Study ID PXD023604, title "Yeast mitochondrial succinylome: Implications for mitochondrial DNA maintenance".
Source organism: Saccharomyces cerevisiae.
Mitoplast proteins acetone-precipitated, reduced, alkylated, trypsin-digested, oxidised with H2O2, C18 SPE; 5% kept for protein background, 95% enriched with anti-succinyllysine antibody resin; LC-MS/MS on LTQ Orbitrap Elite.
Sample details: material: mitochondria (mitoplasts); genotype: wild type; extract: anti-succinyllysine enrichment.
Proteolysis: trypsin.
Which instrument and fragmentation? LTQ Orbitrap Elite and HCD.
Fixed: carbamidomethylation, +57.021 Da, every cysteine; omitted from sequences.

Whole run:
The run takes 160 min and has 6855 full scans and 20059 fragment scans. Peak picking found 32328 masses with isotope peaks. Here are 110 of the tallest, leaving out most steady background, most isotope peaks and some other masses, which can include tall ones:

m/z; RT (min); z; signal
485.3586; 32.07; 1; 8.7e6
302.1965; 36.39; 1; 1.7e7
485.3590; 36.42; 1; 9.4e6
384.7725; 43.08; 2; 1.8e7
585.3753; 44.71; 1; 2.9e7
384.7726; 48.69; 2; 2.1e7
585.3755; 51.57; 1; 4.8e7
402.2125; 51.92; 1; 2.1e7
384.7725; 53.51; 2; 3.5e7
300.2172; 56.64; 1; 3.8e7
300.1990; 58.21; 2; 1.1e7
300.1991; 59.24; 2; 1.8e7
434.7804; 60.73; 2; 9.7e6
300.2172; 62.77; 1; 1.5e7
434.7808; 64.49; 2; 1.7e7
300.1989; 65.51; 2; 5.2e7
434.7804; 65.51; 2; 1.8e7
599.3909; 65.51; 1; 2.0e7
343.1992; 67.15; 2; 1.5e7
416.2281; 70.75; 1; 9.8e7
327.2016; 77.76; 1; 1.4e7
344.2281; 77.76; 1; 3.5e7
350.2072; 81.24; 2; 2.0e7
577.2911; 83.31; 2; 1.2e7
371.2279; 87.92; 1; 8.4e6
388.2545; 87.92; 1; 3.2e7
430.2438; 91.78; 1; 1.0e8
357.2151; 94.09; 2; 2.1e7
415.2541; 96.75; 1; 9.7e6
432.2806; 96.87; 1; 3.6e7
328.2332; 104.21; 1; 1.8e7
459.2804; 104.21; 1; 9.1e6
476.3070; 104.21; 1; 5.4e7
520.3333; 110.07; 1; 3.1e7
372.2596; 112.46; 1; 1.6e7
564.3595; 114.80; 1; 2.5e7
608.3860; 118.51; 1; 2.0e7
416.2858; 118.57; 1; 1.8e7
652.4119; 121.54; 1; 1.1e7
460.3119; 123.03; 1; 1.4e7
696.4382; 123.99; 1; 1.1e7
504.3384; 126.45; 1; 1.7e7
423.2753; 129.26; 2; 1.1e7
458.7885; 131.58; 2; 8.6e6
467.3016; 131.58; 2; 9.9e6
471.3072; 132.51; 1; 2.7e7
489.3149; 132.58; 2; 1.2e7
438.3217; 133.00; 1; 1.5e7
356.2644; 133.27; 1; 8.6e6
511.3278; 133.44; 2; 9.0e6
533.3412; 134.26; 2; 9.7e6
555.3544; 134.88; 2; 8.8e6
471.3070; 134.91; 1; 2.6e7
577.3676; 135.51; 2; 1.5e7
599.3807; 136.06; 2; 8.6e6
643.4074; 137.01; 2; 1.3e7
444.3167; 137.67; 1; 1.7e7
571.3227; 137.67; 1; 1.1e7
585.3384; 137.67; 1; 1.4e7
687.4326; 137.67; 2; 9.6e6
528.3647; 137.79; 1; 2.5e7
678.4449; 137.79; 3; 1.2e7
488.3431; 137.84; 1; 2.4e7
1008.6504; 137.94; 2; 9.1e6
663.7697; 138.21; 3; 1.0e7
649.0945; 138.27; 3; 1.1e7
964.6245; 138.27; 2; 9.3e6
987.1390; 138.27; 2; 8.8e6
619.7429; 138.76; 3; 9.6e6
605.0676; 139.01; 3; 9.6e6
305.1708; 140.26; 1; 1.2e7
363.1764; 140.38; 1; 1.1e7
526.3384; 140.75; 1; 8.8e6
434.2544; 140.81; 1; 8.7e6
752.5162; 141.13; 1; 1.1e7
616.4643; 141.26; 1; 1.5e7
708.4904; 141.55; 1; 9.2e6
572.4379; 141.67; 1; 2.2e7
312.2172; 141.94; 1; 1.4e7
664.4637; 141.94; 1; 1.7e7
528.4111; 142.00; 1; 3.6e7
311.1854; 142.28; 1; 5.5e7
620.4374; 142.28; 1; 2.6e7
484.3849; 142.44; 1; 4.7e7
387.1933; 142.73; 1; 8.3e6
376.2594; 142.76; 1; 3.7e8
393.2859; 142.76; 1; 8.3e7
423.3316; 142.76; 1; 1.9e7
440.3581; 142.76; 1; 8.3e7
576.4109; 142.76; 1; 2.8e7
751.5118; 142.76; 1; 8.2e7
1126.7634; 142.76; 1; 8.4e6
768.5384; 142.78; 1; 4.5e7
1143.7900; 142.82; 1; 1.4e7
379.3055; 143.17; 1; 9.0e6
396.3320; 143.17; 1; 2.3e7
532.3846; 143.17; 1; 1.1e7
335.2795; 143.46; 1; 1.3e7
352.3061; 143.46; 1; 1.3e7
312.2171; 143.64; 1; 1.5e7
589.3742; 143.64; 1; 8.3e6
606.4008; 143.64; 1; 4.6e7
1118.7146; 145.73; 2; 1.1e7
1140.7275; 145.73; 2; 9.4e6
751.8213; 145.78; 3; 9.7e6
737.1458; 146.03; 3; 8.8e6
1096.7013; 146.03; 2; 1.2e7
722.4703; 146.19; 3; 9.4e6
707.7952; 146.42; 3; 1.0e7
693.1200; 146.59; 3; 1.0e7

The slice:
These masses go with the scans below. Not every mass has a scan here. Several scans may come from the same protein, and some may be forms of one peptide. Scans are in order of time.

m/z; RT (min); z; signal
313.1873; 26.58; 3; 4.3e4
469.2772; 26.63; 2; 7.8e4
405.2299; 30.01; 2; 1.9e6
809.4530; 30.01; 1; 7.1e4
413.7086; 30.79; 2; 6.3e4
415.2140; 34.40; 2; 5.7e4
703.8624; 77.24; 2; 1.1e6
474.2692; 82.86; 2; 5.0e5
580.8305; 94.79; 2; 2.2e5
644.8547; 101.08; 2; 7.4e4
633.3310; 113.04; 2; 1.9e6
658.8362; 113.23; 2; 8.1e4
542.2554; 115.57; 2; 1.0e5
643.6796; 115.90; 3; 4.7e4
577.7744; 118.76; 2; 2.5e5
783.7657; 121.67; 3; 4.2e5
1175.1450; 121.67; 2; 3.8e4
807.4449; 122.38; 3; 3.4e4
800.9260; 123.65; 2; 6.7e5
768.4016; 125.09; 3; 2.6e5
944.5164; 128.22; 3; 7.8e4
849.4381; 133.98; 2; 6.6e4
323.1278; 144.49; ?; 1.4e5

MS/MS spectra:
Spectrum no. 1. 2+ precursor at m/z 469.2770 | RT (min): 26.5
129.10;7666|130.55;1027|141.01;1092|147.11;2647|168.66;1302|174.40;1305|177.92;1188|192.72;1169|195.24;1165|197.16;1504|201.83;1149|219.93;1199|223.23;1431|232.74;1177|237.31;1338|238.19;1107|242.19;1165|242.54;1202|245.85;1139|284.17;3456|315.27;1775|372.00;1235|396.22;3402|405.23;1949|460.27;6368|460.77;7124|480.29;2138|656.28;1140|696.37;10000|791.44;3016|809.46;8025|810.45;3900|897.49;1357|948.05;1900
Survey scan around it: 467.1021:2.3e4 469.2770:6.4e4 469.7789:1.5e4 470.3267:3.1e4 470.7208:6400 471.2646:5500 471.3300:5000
Assigned peaks: 147.11 y1 +K, 284.17 y2 +H, 480.29 y4 +PV, 696.37 y6 +SE, 809.46 y7 +L, 405.23 y7^2, 242.19 b2 +KL, 791.44 b7, 396.22 b7^2, 129.10 y1-H2O, 460.27 prec-H2O^2, 460.77 prec-NH3^2
Leading candidate: KLSEPVHK (secure, 98%)
From: Non-selective voltage-gated ion channel 1 (POR1, P04840)

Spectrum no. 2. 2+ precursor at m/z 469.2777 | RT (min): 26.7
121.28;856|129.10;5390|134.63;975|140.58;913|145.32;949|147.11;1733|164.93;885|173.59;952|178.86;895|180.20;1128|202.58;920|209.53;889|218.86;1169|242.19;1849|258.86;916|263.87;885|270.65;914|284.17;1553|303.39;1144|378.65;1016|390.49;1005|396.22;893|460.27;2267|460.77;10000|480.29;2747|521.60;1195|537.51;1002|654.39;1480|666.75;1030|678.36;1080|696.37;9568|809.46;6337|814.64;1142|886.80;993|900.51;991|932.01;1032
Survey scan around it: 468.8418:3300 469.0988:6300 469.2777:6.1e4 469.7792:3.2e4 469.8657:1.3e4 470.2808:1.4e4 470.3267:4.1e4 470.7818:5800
Same precursor as scan 1 and at about the same time. The peaks in common include that scan's b2, b7^2, y1, y2, y4, y6 and y7.
Assigned peaks: 147.11 y1 +K, 284.17 y2 +H, 480.29 y4 +PV, 696.37 y6 +SE, 809.46 y7 +L, 242.19 b2 +KL, 654.39 b6, 396.22 b7^2 +H, 129.10 y1-H2O, 678.36 y6-H2O, 460.27 prec-H2O^2, 460.77 prec-NH3^2
Leading candidate: KLSEPVHK (secure, 98%)
From: Non-selective voltage-gated ion channel 1 (POR1, P04840)

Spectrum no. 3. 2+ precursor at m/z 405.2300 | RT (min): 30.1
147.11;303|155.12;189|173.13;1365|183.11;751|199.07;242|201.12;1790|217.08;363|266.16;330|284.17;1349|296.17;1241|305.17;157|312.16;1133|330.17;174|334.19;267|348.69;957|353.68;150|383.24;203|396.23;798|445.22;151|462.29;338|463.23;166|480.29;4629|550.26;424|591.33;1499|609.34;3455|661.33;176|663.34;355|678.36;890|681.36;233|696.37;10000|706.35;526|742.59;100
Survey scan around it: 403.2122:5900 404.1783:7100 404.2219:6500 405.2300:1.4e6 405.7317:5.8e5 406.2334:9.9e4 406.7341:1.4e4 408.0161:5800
Compared with scan 1, this peptide measures about 128.09 Da lighter. Recurring here: that scan's y1, y2, y4 and y6. Moved by the same mass: that scan's b7 to 663.34 (b6 here).
Assigned peaks: 147.11 y1 +K, 284.17 y2 +H, 383.24 y3 +V, 480.29 y4 +P, 609.34 y5 +E, 305.17 y5^2, 696.37 y6 +S, 348.69 y6^2, 201.12 b2 +LS, 330.17 b3 +E, 663.34 b6 +PVH, 266.16 y2-H2O, 591.33 y5-H2O, 296.17 y5-H2O^2, 678.36 y6-H2O, 183.11 b2-H2O, 312.16 b3-H2O, 173.13 a2, 396.23 prec-H2O^2, 199.07 int(SE-H2O), 217.08 int(SE), 334.19 int(PVH), 463.23 int(EPVH)
Leading candidate: LSEPVHK (secure, 99%)
From: Non-selective voltage-gated ion channel 1 (POR1, P04840)

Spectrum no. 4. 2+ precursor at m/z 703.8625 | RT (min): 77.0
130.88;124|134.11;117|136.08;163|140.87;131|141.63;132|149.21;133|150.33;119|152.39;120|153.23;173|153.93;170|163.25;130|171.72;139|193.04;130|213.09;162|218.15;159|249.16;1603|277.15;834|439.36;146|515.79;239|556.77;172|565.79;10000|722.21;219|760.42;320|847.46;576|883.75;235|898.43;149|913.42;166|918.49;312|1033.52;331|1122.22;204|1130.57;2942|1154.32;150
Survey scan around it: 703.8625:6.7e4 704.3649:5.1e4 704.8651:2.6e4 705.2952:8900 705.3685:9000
Assigned peaks: 218.15 y2 +AK, 760.42 y6, 847.46 y7 +S, 918.49 y8 +A, 1033.52 y9 +D, 1130.57 y10 +P, 565.79 y10^2, 277.15 b2 +YL, 249.16 a2, 213.09 int(PD), 136.08 imm Y
Leading candidate: YLPDASSQVK[Succinyl]AK (probable, 95%)
From: Non-selective voltage-gated ion channel 1 (POR1, P04840)

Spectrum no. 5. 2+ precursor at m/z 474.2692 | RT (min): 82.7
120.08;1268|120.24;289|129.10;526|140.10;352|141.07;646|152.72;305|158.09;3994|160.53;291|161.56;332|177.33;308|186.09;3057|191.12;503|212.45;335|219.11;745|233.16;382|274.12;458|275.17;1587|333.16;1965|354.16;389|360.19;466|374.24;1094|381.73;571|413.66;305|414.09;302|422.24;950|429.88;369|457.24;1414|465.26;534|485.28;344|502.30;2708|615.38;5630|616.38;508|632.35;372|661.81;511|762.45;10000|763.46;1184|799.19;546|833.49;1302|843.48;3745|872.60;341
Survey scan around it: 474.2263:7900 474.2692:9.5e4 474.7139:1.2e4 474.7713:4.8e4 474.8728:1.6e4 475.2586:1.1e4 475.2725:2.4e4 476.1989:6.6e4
Assigned peaks: 275.17 y3 +GAK, 374.24 y4 +V, 502.30 y5 +Q, 615.38 y6 +L, 762.45 y7 +F, 381.73 y7^2, 833.49 y8 +A, 186.09 b2 +NA, 333.16 b3 +F, 129.10 y1-H2O, 158.09 a2, 465.26 prec-H2O^2, 191.12 int(AF-CO), 219.11 int(AF), 120.08 imm F
Leading candidate: NAFLQVGAK (secure, 99%)
From: Non-selective voltage-gated ion channel 1 (POR1, P04840)

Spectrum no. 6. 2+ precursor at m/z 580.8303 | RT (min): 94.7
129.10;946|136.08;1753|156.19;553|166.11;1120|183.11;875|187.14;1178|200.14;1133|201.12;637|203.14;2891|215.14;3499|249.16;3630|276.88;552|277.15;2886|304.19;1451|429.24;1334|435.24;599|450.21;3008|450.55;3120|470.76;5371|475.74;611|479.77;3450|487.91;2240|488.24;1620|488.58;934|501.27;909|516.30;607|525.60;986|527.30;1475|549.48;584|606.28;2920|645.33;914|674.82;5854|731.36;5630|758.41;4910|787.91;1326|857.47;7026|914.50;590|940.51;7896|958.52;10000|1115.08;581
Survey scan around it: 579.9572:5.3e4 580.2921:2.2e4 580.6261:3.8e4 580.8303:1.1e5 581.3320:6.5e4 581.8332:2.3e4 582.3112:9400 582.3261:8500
Assigned peaks: 203.14 y2 +LA, 304.19 y3 +T, 200.14 b2 +AK, 501.27 b5 +VSD, 645.33 b7 +SG, 758.41 b8 +I, 857.47 b9 +V, 429.24 b9^2, 958.52 b10 +T, 479.77 b10^2, 183.11 b2-NH3, 940.51 b10-H2O, 470.76 b10-H2O^2, 527.30 b11-H2O^2, 187.14 int(TL-CO), 201.12 int(VT), 215.14 int(TL)
Leading candidate: AKVSDSGIVTLA (secure, 99%)
From: Non-selective voltage-gated ion channel 1 (POR1, P04840)

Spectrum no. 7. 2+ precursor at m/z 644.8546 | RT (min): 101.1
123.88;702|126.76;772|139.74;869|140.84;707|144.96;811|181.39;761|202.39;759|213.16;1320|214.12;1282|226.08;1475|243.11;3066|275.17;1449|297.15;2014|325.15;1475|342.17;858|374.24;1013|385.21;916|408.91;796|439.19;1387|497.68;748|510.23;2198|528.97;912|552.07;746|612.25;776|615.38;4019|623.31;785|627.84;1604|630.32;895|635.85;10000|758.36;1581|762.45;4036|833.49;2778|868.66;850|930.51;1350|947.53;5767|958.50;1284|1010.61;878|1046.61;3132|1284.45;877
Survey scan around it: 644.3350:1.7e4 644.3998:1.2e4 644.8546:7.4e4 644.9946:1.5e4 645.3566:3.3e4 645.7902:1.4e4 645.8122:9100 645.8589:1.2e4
Compared with scan 5, this peptide measures about 341.17 Da heavier. Shared peaks include that scan's y3, y4, y6, y7 and y8.
Assigned peaks: 275.17 y3 +GAK, 374.24 y4 +V, 615.38 y6 +LQ, 762.45 y7 +F, 833.49 y8 +A, 947.53 y9 +N, 1046.61 y10 +V, 243.11 b2 +QN, 342.17 b3 +V, 930.51 y9-NH3, 226.08 b2-NH3, 325.15 b3-NH3, 439.19 b4-NH3, 510.23 b5-NH3, 635.85 prec-H2O^2, 214.12 int(NV)
Leading candidate: QNVNAFLQVGAK (secure, 99%)
From: Non-selective voltage-gated ion channel 1 (POR1, P04840)

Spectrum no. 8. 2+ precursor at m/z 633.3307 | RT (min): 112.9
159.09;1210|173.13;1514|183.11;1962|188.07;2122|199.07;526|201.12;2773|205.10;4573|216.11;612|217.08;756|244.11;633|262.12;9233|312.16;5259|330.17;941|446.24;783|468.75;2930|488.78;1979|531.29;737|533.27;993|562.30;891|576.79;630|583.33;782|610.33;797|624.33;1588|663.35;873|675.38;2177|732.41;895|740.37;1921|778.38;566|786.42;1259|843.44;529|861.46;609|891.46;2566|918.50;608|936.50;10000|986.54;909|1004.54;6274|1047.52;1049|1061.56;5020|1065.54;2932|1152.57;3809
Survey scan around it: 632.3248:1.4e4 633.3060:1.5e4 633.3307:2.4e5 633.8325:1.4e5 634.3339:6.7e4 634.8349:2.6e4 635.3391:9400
Compared with scan 3, this peptide measures about 456.20 Da heavier. The peaks in common include scan 3's b2 and b3. Shifted by that mass, divided by the ion's charge: scan 3's y2 to 740.37 (y5 here), y4 to 936.50 (y7 here), y5 to 1065.54 (y8 here), y5^2 to 533.27 (y8^2 here), y6 to 1152.57 (y9 here).
Assigned peaks: 205.10 y1 +W, 262.12 y2 +G, 740.37 y5 +HK[Succinyl]L, 936.50 y7 +PV, 468.75 y7^2, 1065.54 y8 +E, 533.27 y8^2, 1152.57 y9 +S, 576.79 y9^2, 201.12 b2 +LS, 330.17 b3 +E, 891.46 b7, 1004.54 b8 +L, 1061.56 b9 +G, 531.29 b9^2, 244.11 y2-H2O, 1047.52 y8-H2O, 183.11 b2-H2O, 312.16 b3-H2O, 173.13 a2, 624.33 prec-H2O^2, 199.07 int(SE-H2O), 217.08 int(SE), 675.38 int(PVHK[Succinyl]L), 159.09 imm W
Leading candidate: LSEPVHK[Succinyl]LGW (probable, 90%)
From: Non-selective voltage-gated ion channel 1 (POR1, P04840)

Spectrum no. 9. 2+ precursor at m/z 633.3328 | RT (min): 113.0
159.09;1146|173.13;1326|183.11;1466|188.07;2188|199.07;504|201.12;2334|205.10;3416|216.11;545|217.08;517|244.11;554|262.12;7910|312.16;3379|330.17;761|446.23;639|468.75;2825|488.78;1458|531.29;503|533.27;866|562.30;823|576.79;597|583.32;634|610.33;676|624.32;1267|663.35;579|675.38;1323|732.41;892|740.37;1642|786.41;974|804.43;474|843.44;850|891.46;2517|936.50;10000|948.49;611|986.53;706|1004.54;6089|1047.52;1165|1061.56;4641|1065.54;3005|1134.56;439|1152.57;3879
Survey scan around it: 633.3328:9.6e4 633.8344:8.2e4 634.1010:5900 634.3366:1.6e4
The same precursor as scan 8 and at about the same time. Shared peaks include scan 8's y2, y5, y7, y7^2, y8, y8^2, y9 and y9^2.
Assigned peaks: 205.10 y1 +W, 262.12 y2 +G, 740.37 y5 +HK[Succinyl]L, 936.50 y7 +PV, 468.75 y7^2, 1065.54 y8 +E, 533.27 y8^2, 1152.57 y9 +S, 576.79 y9^2, 201.12 b2 +LS, 330.17 b3 +E, 663.35 b6 +PVH, 891.46 b7 +K[Succinyl], 446.23 b7^2, 1004.54 b8 +L, 1061.56 b9 +G, 531.29 b9^2, 244.11 y2-H2O, 1047.52 y8-H2O, 1134.56 y9-H2O, 183.11 b2-H2O, 312.16 b3-H2O, 986.53 b8-H2O, 173.13 a2, 624.32 prec-H2O^2, 199.07 int(SE-H2O), 217.08 int(SE), 562.30 int(PVHK[Succinyl]), 675.38 int(PVHK[Succinyl]L), 732.41 int(PVHK[Succinyl]LG), 159.09 imm W
Leading candidate: LSEPVHK[Succinyl]LGW (probable, 90%)
From: Non-selective voltage-gated ion channel 1 (POR1, P04840)

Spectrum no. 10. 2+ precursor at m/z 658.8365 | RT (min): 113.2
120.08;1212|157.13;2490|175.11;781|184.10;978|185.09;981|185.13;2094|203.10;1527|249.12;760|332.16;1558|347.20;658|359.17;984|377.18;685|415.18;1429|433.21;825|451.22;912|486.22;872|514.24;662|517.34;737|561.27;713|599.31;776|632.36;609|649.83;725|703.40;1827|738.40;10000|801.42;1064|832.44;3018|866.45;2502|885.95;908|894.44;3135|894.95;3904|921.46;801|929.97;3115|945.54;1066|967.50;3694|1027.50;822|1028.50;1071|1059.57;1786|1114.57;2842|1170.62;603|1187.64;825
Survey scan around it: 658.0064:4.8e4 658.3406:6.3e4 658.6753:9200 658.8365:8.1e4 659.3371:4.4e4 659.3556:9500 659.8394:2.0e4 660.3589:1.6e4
Assigned peaks: 347.20 y3 +TAR, 738.40 y6 +PFF, 866.45 y7 +Q, 967.50 y8 +T, 1114.57 y9 +F, 203.10 b2 +TT, 451.22 b4 +FT, 599.31 y10-H2O^2, 185.09 b2-H2O, 332.16 b3-H2O, 433.21 b4-H2O, 561.27 b5-H2O, 175.11 a2, 649.83 prec-H2O^2, 249.12 int(TF), 359.17 int(FTQ-H2O), 377.18 int(FTQ), 120.08 imm F
Leading candidate: TTFTQPFFTAR (secure, 99%)
From: Non-selective voltage-gated ion channel 1 (POR1, P04840)

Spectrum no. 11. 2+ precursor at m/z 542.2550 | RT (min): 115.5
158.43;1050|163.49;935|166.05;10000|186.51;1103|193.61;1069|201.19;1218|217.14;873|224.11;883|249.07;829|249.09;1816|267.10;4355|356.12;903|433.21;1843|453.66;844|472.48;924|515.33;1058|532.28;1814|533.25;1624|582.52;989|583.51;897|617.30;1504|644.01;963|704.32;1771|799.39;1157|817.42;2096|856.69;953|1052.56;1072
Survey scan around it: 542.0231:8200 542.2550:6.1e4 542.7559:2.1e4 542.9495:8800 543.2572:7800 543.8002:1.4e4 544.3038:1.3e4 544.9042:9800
Assigned peaks: 166.05 y1 +M[Oxidation], 267.10 y2 +T, 433.21 b4, 532.28 b5 +V, 704.32 b7 +GD, 817.42 b8 +L, 249.09 y2-H2O, 533.25 prec-H2O^2, 617.30 int(PTFVGD)
Leading candidate: SPTFVGDLTM[Oxidation] (secure, 99%)
From: Non-selective voltage-gated ion channel 1 (POR1, P04840)

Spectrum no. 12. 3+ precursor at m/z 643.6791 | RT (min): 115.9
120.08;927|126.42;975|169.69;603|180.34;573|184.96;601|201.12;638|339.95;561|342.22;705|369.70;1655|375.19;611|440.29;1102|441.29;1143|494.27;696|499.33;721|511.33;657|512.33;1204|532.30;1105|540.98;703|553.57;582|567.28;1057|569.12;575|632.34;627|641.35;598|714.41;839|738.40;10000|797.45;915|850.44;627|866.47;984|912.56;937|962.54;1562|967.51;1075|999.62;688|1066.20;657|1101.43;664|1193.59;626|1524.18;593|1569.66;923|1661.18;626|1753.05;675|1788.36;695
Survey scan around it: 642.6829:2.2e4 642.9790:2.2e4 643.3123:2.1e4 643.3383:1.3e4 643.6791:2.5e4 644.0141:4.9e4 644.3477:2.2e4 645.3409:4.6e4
Compared with scan 10, this peptide measures about 612.36 Da heavier. The peaks in common include that scan's y6, y7 and y8.
Assigned peaks: 494.27 y4, 641.35 y5 +F, 738.40 y6 +P, 369.70 y6^2, 866.47 y7 +Q, 967.51 y8 +T, 499.33 b5, 714.41 b7 +NT, 962.54 b9 +TF, 532.30 b10^2 +T, 797.45 b8-H2O, 120.08 imm F
Leading candidate: KSAVLNTTFTQPFFTAR (probable, 90%)
From: Non-selective voltage-gated ion channel 1 (POR1, P04840)

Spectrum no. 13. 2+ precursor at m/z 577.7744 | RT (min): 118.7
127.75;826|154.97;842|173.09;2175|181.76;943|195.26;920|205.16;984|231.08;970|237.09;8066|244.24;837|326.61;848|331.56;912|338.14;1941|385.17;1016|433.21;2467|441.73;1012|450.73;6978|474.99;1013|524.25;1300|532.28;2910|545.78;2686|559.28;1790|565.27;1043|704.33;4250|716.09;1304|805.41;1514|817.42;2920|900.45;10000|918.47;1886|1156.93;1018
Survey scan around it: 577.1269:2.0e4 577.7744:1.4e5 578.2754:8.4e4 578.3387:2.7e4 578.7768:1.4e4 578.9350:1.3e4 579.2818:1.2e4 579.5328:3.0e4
Against scan 11, the neutral mass is about 71.04 Da heavier. Recurring here: scan 11's b4, b5, b7 and b8. Shifted by that mass: that scan's y1 to 237.09 (y2 here), y2 to 338.14 (y3 here).
Assigned peaks: 237.09 y2 +M[Oxidation]A, 338.14 y3 +T, 433.21 b4, 532.28 b5 +V, 704.33 b7 +GD, 817.42 b8 +L, 918.47 b9 +T, 173.09 y2-CH4SO, 559.28 y6-CH4SO, 805.41 y8-CH4SO, 900.45 b9-H2O, 545.78 prec-CH4SO^2
Leading candidate: SPTFVGDLTM[Oxidation]A (secure, 99%)
From: Non-selective voltage-gated ion channel 1 (POR1, P04840)

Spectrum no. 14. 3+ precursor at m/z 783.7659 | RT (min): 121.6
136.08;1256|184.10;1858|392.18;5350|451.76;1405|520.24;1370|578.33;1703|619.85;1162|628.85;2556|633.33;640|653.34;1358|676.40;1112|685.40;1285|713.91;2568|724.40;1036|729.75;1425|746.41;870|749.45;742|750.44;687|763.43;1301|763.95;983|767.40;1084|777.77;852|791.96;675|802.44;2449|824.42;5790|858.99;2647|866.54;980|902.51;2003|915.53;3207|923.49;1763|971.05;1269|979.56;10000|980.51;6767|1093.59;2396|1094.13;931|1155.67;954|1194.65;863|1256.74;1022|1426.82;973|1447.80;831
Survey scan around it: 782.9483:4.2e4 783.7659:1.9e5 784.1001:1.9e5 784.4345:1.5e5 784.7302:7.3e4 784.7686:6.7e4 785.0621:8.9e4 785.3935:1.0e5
Assigned peaks: 767.40 y7, 824.42 y8 +G, 923.49 y9 +V, 980.51 y10 +G, 1093.59 y11 +L, 1194.65 y12 +T, 1447.80 y15 +PGV, 724.40 y15^2, 802.44 y16^2 +R, 858.99 y17^2 +L, 915.53 y18^2 +L, 979.56 y19^2 +Q, 392.18 b2 +YK[Succinyl], 520.24 b3 +Q, 633.33 b4 +L, 746.41 b5 +L, 902.51 b6 +R, 451.76 b6^2, 1155.67 b9 +PGV, 578.33 b9^2, 628.85 b10^2 +T, 685.40 b11^2 +L, 1426.82 b12 +G, 713.91 b12^2, 763.43 b13^2 +V, 791.96 b14^2 +G, 971.05 y19-NH3^2, 619.85 b10-H2O^2, 676.40 b11-H2O^2, 777.77 prec-H2O^3, 136.08 imm Y
Leading candidate: YK[Succinyl]QLLRPGVTLGVGSSFDALK (probable, 90%)
From: Non-selective voltage-gated ion channel 1 (POR1, P04840)

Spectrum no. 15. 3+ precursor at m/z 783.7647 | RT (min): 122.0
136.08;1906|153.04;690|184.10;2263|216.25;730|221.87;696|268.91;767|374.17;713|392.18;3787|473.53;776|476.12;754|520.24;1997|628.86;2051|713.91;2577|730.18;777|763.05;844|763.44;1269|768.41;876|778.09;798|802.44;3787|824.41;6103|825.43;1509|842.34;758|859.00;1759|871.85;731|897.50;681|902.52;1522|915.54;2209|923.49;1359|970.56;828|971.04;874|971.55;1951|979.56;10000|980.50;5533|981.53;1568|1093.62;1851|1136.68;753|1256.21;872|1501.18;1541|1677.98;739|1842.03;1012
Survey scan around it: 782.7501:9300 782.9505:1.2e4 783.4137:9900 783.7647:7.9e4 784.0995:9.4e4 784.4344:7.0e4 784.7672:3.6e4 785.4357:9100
The same precursor as scan 14 and at about the same time. Shared peaks include that scan's b13^2, y8, y9, y10, y16^2, y17^2, y18^2 and y19^2.
Assigned peaks: 824.41 y8, 923.49 y9 +V, 980.50 y10 +G, 802.44 y16^2, 859.00 y17^2 +L, 915.54 y18^2 +L, 979.56 y19^2 +Q, 1093.62 y20^2 +K[Succinyl], 392.18 b2 +YK[Succinyl], 520.24 b3 +Q, 902.52 b6 +LLR, 628.86 b10^2, 713.91 b12^2 +LG, 763.44 b13^2 +V, 970.56 y19-H2O^2, 971.04 y19-NH3^2, 374.17 b2-H2O, 778.09 prec-NH3^3, 136.08 imm Y
Leading candidate: YK[Succinyl]QLLRPGVTLGVGSSFDALK (probable, 90%)
From: Non-selective voltage-gated ion channel 1 (POR1, P04840)

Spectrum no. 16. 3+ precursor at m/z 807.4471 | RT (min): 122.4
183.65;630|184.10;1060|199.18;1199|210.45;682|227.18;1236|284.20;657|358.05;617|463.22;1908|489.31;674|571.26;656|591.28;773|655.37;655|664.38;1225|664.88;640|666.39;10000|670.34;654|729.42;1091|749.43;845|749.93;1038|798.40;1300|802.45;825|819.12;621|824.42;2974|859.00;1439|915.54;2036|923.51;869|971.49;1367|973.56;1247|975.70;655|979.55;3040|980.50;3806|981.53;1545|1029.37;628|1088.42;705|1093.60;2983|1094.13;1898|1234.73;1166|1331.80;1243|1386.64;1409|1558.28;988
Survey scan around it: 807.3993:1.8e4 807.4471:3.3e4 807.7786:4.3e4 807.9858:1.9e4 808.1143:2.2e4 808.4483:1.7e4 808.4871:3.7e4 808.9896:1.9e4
Assigned peaks: 824.42 y8, 980.50 y10 +GV, 1093.60 y11 +L, 802.45 y16^2, 859.00 y17^2 +L, 915.54 y18^2 +L, 979.55 y19^2 +Q, 729.42 y20^3 +K[Succinyl], 463.22 b3 +AYK[Succinyl], 591.28 b4 +Q, 973.56 b7 +LLR, 664.38 b11^2, 749.43 b13^2 +LG, 655.37 b11-H2O^2, 199.18 int(LL-CO), 227.18 int(LL), 749.93 b13^2 M+1
Leading candidate: AYK[Succinyl]QLLRPGVTLGVGSSFDALK (uncertain, 40%)
From: Non-selective voltage-gated ion channel 1 (POR1, P04840), if the peptide is right

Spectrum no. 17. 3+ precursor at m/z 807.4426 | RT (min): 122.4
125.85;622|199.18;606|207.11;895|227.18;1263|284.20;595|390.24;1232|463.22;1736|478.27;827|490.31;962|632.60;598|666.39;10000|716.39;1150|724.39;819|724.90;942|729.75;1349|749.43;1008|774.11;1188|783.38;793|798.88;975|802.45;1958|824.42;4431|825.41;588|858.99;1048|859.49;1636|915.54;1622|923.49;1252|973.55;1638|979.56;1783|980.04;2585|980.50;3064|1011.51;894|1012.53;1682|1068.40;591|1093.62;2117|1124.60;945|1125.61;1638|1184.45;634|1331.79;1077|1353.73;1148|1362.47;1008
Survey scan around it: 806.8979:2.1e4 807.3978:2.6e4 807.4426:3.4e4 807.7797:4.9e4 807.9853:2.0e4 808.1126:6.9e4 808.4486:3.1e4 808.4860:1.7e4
Assigned peaks: 824.42 y8, 923.49 y9 +V, 980.50 y10 +G, 724.39 y15^2, 802.45 y16^2 +R, 858.99 y17^2 +L, 915.54 y18^2 +L, 979.56 y19^2 +Q, 1093.62 y20^2 +K[Succinyl], 463.22 b3 +AYK[Succinyl], 973.55 b7, 749.43 b13^2, 478.27 b7-H2O^2, 207.11 a2, 859.49 y17^2 M+1
Leading candidate: AYK[Succinyl]QLLRPGVTLGVGSSFDALK (uncertain, 40%)
From: Non-selective voltage-gated ion channel 1 (POR1, P04840), if the peptide is right

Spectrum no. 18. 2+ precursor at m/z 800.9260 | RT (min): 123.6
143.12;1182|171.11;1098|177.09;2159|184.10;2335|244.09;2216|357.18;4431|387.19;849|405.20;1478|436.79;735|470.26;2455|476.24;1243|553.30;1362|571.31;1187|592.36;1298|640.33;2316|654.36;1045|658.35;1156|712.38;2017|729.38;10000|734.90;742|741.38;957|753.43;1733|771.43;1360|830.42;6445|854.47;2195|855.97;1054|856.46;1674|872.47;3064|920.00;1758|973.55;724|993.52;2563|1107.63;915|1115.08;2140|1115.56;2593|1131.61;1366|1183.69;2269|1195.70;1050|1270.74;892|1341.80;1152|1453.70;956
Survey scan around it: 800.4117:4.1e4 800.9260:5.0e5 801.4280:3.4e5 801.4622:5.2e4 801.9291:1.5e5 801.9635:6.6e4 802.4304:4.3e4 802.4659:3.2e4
Assigned peaks: 177.09 y2 +SA, 405.20 y3 +K[Succinyl], 476.24 y4 +A, 729.38 y7 +PGV, 830.42 y8 +T, 1131.61 y11 +TSL, 244.09 b2 +NE, 357.18 b3 +L, 470.26 b4 +I, 571.31 b5 +T, 658.35 b6 +S, 771.43 b7 +L, 872.47 b8 +T, 387.19 y3-H2O, 734.90 y14-H2O^2, 553.30 b5-H2O, 640.33 b6-H2O, 753.43 b7-H2O, 854.47 b8-H2O, 143.12 int(VA-CO), 171.11 int(VA)
Leading candidate: NELITSLTPGVAK[Succinyl]SA (probable, 90%)
From: Non-selective voltage-gated ion channel 1 (POR1, P04840)

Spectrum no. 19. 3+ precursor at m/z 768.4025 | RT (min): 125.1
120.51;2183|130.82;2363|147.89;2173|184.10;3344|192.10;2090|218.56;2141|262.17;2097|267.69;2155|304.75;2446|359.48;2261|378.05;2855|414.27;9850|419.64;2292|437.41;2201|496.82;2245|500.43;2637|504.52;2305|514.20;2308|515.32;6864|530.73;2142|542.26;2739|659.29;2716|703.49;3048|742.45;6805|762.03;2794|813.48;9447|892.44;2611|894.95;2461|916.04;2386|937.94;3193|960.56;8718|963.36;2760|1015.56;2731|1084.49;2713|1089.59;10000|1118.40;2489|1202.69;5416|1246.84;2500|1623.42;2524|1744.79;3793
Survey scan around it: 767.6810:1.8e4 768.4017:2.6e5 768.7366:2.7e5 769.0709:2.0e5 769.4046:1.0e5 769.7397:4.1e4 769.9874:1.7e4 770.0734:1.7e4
Assigned peaks: 414.27 y4, 515.32 y5 +T, 742.45 y7 +NL, 813.48 y8 +A, 960.56 y9 +F, 1089.59 y10 +E, 1202.69 y11 +L, 894.95 b15^2, 514.20 b5-NH3, 1084.49 b9-NH3, 542.26 b9-H2O^2
Leading candidate: SNTNNLQTK[Succinyl]LEFANLTPGLK (uncertain, 40%)
From: Non-selective voltage-gated ion channel 1 (POR1, P04840), if the peptide is right

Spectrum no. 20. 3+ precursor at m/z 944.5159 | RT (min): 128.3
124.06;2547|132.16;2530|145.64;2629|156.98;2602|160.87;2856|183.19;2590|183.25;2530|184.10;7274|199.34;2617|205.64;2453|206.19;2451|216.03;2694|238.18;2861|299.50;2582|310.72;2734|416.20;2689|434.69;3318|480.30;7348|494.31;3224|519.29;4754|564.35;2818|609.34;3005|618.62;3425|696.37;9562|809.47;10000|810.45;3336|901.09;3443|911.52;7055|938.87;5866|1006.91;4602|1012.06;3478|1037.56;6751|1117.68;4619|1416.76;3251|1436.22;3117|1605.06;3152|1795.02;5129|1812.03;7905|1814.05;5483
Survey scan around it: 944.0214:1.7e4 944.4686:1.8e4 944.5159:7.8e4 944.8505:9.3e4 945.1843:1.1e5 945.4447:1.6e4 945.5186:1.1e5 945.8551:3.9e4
Compared with scan 2, the neutral mass is about 1893.99 Da heavier. Shared peaks include that scan's y4, y6 and y7.
Assigned peaks: 480.30 y4, 609.34 y5 +E, 696.37 y6 +S, 809.47 y7 +L, 1037.56 y8 +K[Succinyl], 519.29 y8^2, 494.31 b4, 1117.68 b11, 1795.02 b18, 1012.06 b19^2 +K[Succinyl], 938.87 prec-NH3^3
Leading candidate: [Gln->pyro-Glu]-QLLRPGVTLGVGSSFDALK[Succinyl]LSEPVHK (probable, 90%)
From: Non-selective voltage-gated ion channel 1 (POR1, P04840)

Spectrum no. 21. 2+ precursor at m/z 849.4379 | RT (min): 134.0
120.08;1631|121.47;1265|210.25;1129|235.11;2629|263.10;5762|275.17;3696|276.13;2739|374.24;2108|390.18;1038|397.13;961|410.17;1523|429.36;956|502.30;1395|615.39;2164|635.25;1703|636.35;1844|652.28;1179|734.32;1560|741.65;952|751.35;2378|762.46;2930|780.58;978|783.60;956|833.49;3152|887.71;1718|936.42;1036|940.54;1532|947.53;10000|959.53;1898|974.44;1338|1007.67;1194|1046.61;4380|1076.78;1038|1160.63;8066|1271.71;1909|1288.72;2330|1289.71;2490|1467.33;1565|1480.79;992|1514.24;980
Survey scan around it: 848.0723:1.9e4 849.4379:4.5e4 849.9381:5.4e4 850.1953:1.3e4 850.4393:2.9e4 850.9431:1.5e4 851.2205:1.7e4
Compared with scan 7, the neutral mass is about 409.17 Da heavier. The peaks in common include that scan's y3, y4, y6, y7, y8, y9 and y10. Moved by the same mass: scan 7's b2 to 652.28 (b5 here), b3 to 751.35 (b6 here).
Assigned peaks: 275.17 y3 +GAK, 374.24 y4 +V, 502.30 y5 +Q, 615.39 y6 +L, 762.46 y7 +F, 833.49 y8 +A, 947.53 y9 +N, 1046.61 y10 +V, 1160.63 y11 +N, 1288.72 y12 +Q, 263.10 b2 +DF, 410.17 b3 +F, 652.28 b5 +QN, 751.35 b6 +V, 936.42 b8 +NA, 1271.71 y12-NH3, 636.35 y12-NH3^2, 635.25 b5-NH3, 734.32 b6-NH3, 235.11 a2, 276.13 int(FQ), 390.18 int(FQN), 120.08 imm F
Leading candidate: DFFQNVNAFLQVGAK (secure, 99%)
From: Non-selective voltage-gated ion channel 1 (POR1, P04840)

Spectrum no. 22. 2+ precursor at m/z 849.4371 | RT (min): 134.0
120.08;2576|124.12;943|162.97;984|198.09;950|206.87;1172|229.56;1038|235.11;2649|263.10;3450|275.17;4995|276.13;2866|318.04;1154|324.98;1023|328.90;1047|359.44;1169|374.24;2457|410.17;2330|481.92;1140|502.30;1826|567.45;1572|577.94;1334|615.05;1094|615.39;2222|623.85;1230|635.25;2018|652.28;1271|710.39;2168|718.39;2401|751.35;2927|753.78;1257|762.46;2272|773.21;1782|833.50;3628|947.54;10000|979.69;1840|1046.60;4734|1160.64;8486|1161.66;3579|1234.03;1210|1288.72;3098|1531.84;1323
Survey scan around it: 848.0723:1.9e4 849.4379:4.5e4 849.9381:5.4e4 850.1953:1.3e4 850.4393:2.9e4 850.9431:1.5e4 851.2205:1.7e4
The same precursor as scan 21 and at about the same time. Shared peaks include that scan's y5, y6, y7, y8, y9, y10, y11 and y12.
Assigned peaks: 275.17 y3 +GAK, 374.24 y4 +V, 502.30 y5 +Q, 615.39 y6 +L, 762.46 y7 +F, 833.50 y8 +A, 947.54 y9 +N, 1046.60 y10 +V, 1160.64 y11 +N, 1288.72 y12 +Q, 718.39 y13^2 +F, 263.10 b2 +DF, 410.17 b3 +F, 652.28 b5 +QN, 751.35 b6 +V, 635.25 b5-NH3, 235.11 a2, 276.13 int(FQ), 120.08 imm F
Leading candidate: DFFQNVNAFLQVGAK (secure, 99%)
From: Non-selective voltage-gated ion channel 1 (POR1, P04840)

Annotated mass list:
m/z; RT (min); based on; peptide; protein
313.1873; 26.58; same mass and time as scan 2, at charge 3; KLSEPVHK; POR1
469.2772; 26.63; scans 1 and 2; KLSEPVHK; POR1
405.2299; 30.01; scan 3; LSEPVHK; POR1
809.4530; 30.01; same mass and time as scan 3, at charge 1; LSEPVHK; POR1
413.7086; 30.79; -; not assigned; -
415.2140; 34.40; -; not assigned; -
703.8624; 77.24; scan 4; YLPDASSQVK[Succinyl]AK; POR1
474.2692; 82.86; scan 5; NAFLQVGAK; POR1
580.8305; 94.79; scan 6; AKVSDSGIVTLA; POR1
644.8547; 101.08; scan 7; QNVNAFLQVGAK; POR1
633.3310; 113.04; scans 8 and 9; LSEPVHK[Succinyl]LGW; POR1
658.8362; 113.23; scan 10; TTFTQPFFTAR; POR1
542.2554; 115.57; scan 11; SPTFVGDLTM[Oxidation]; POR1
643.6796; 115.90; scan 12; KSAVLNTTFTQPFFTAR; POR1
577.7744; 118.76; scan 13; SPTFVGDLTM[Oxidation]A; POR1
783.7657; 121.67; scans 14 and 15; YK[Succinyl]QLLRPGVTLGVGSSFDALK; POR1
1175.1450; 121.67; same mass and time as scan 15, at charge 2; YK[Succinyl]QLLRPGVTLGVGSSFDALK; POR1
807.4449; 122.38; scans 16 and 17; AYK[Succinyl]QLLRPGVTLGVGSSFDALK (only a guess); POR1, if the peptide is right
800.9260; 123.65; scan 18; NELITSLTPGVAK[Succinyl]SA; POR1
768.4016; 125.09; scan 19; SNTNNLQTK[Succinyl]LEFANLTPGLK (only a guess); POR1, if the peptide is right
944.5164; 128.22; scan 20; [Gln->pyro-Glu]-QLLRPGVTLGVGSSFDALK[Succinyl]LSEPVHK; POR1
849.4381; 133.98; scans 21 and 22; DFFQNVNAFLQVGAK; POR1
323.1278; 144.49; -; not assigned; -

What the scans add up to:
- Scans 1, 2, 3, 4, 5, 6, 7, 8, 9, 10, 11, 12, 13, 14, 15, 18, 20, 21 and 22: 15 peptides of Non-selective voltage-gated ion channel 1 (POR1, P04840). These scans cover residues 96-124, 133-143, 191-205 and 225-277 of its 283 residues. Scans 16, 17 and 19 may belong here too.